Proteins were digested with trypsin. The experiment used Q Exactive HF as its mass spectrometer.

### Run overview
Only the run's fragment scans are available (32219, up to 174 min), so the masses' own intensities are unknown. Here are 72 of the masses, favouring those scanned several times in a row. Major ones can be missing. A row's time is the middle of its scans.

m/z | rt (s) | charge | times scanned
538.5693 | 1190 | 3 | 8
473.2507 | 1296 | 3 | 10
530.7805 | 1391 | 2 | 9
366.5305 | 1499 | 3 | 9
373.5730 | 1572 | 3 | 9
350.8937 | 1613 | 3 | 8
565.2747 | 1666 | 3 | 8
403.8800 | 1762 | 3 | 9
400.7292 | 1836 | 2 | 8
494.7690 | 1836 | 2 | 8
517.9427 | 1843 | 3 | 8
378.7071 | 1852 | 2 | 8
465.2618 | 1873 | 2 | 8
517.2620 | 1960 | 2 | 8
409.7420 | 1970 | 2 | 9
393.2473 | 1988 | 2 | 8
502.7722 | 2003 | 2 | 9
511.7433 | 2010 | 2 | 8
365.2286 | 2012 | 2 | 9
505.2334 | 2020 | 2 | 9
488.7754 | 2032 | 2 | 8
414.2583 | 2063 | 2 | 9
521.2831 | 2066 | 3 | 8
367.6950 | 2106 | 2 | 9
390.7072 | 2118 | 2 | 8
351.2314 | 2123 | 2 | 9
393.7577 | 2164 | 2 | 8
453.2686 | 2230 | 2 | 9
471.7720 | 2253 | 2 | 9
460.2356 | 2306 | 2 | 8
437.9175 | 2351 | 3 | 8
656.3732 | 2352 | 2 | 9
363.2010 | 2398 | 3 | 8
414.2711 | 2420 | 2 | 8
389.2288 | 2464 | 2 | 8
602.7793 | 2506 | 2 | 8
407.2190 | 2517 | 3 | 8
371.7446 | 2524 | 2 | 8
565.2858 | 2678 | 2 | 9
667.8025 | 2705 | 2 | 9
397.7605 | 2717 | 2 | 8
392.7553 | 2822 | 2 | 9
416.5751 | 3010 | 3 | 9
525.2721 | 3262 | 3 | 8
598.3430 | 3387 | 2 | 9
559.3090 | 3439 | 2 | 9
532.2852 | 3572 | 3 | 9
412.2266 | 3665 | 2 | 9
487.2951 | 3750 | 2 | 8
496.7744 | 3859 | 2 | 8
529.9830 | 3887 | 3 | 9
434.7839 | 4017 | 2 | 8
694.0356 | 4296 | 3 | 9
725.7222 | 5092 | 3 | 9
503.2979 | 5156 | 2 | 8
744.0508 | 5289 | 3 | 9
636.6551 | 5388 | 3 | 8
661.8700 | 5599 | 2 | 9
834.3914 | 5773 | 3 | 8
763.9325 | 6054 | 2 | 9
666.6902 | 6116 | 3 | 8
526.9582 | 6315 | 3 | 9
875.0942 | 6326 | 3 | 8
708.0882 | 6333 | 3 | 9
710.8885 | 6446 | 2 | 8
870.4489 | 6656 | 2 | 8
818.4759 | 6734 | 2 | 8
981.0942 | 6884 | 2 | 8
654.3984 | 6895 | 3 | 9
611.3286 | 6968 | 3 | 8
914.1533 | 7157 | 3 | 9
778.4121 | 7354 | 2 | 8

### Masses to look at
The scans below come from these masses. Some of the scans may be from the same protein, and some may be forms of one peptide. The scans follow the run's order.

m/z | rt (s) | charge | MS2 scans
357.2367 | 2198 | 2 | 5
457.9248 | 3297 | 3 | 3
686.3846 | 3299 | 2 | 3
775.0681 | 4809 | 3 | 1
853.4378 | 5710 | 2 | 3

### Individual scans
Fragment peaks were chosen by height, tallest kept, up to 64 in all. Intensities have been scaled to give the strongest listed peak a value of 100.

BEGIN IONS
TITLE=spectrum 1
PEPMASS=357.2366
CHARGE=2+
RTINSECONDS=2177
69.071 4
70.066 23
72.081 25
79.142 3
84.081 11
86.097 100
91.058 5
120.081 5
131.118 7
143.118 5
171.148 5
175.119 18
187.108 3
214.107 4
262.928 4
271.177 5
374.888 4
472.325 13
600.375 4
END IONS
Interpreted peaks: y1 at 175.12; y4 at 472.33; y6 at 600.38; a2 at 143.12; immonium V at 72.08; immonium L/I at 86.10
Candidate: IGAVVVR, probability 90%

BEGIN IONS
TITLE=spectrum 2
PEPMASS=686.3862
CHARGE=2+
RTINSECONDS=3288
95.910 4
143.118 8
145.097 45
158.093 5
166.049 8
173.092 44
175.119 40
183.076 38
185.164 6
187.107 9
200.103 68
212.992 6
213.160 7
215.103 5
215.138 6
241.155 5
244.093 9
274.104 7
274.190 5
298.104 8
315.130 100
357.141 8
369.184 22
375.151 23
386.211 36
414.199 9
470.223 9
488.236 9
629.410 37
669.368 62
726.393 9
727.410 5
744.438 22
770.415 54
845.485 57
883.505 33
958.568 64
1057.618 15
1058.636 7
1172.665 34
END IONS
Interpreted peaks: y1 at 175.12; y2 at 274.19; y5 at 629.41; y6 at 744.44; y7 at 845.49; y8 at 958.57; y10 at 1172.67; b2 at 200.10; b3 at 315.13; b4 at 414.20; y1-NH3 at 158.09; y6-NH3 at 727.41; b2-NH3 at 183.08; b3-NH3 at 298.10; VL-CO internal at 185.16; DV-CO internal at 187.11; VL internal at 213.16; DV internal at 215.10; LT internal at 215.14; QD internal at 244.09
Candidate: AQDVLTDLNKVR, probability 99%
Probable co-eluting peptide: TASDLITPSVPNR (2+, m/z 685.87): b2 at 173.09; b4 at 375.15; b5 at 488.24; y6 at 669.37; y7 at 770.42; y8 at 883.51

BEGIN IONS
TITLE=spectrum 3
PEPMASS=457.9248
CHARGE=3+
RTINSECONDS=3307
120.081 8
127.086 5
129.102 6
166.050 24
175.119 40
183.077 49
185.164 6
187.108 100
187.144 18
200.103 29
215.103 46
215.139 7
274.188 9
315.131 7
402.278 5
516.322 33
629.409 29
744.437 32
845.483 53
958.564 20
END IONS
Same neutral mass as scan 2, in a different charge state and at about the same time. Shared peaks include scan 2's b2, b3, y1, y2, y5, y6, y7 and y8.
Interpreted peaks: y1 at 175.12; y2 at 274.19; y3 at 402.28; y4 at 516.32; y5 at 629.41; y6 at 744.44; y7 at 845.48; y8 at 958.56; b2 at 200.10; b3 at 315.13; b2-NH3 at 183.08; DV-CO internal at 187.11; LT-CO internal at 187.14; DV internal at 215.10; LT internal at 215.14
Candidate: AQDVLTDLNKVR, probability 99%

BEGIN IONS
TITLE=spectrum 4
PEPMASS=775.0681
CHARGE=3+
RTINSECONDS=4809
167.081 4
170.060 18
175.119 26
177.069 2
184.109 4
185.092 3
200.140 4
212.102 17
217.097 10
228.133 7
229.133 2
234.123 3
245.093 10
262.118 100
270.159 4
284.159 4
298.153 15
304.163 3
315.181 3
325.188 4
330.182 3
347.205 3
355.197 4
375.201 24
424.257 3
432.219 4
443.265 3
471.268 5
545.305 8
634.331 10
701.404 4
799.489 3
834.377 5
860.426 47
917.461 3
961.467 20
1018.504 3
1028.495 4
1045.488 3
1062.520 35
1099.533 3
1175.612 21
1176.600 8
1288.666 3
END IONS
Interpreted peaks: no assignments
Candidate: none found

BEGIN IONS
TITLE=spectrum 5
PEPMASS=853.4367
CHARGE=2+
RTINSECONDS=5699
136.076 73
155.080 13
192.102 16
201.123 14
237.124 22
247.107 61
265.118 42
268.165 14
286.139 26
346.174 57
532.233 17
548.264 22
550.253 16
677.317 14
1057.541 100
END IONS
Interpreted peaks: y6 at 548.26; y7 at 677.32; y11 at 1057.54; b2 at 265.12; b5 at 550.25; b2-H2O at 247.11; b3-H2O at 346.17; b5-H2O at 532.23; a2 at 237.12; PG internal at 155.08; TV internal at 201.12; PGL internal at 268.17; VAD internal at 286.14; immonium Y at 136.08
Candidate: YTVADVPGLIEGASEGK, probability 90%

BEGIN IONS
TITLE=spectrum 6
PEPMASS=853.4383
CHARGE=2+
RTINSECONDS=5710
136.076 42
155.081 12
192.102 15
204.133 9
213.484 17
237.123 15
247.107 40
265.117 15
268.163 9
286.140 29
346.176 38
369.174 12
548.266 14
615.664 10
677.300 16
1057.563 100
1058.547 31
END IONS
Same precursor as scan 5 and at about the same time. Shared peaks include that scan's b2, y6 and y11.
Interpreted peaks: y2 at 204.13; y6 at 548.27; y7 at 677.30; y11 at 1057.56; b2 at 265.12; b2-H2O at 247.11; b3-H2O at 346.18; a2 at 237.12; PG internal at 155.08; PGL internal at 268.16; VAD internal at 286.14; DVPG internal at 369.17; immonium Y at 136.08
Candidate: YTVADVPGLIEGASEGK, probability 90%

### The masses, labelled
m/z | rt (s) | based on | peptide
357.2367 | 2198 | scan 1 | IGAVVVR
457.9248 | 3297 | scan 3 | AQDVLTDLNKVR
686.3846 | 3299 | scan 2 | AQDVLTDLNKVR
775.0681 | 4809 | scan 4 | unlabelled
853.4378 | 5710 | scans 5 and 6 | YTVADVPGLIEGASEGK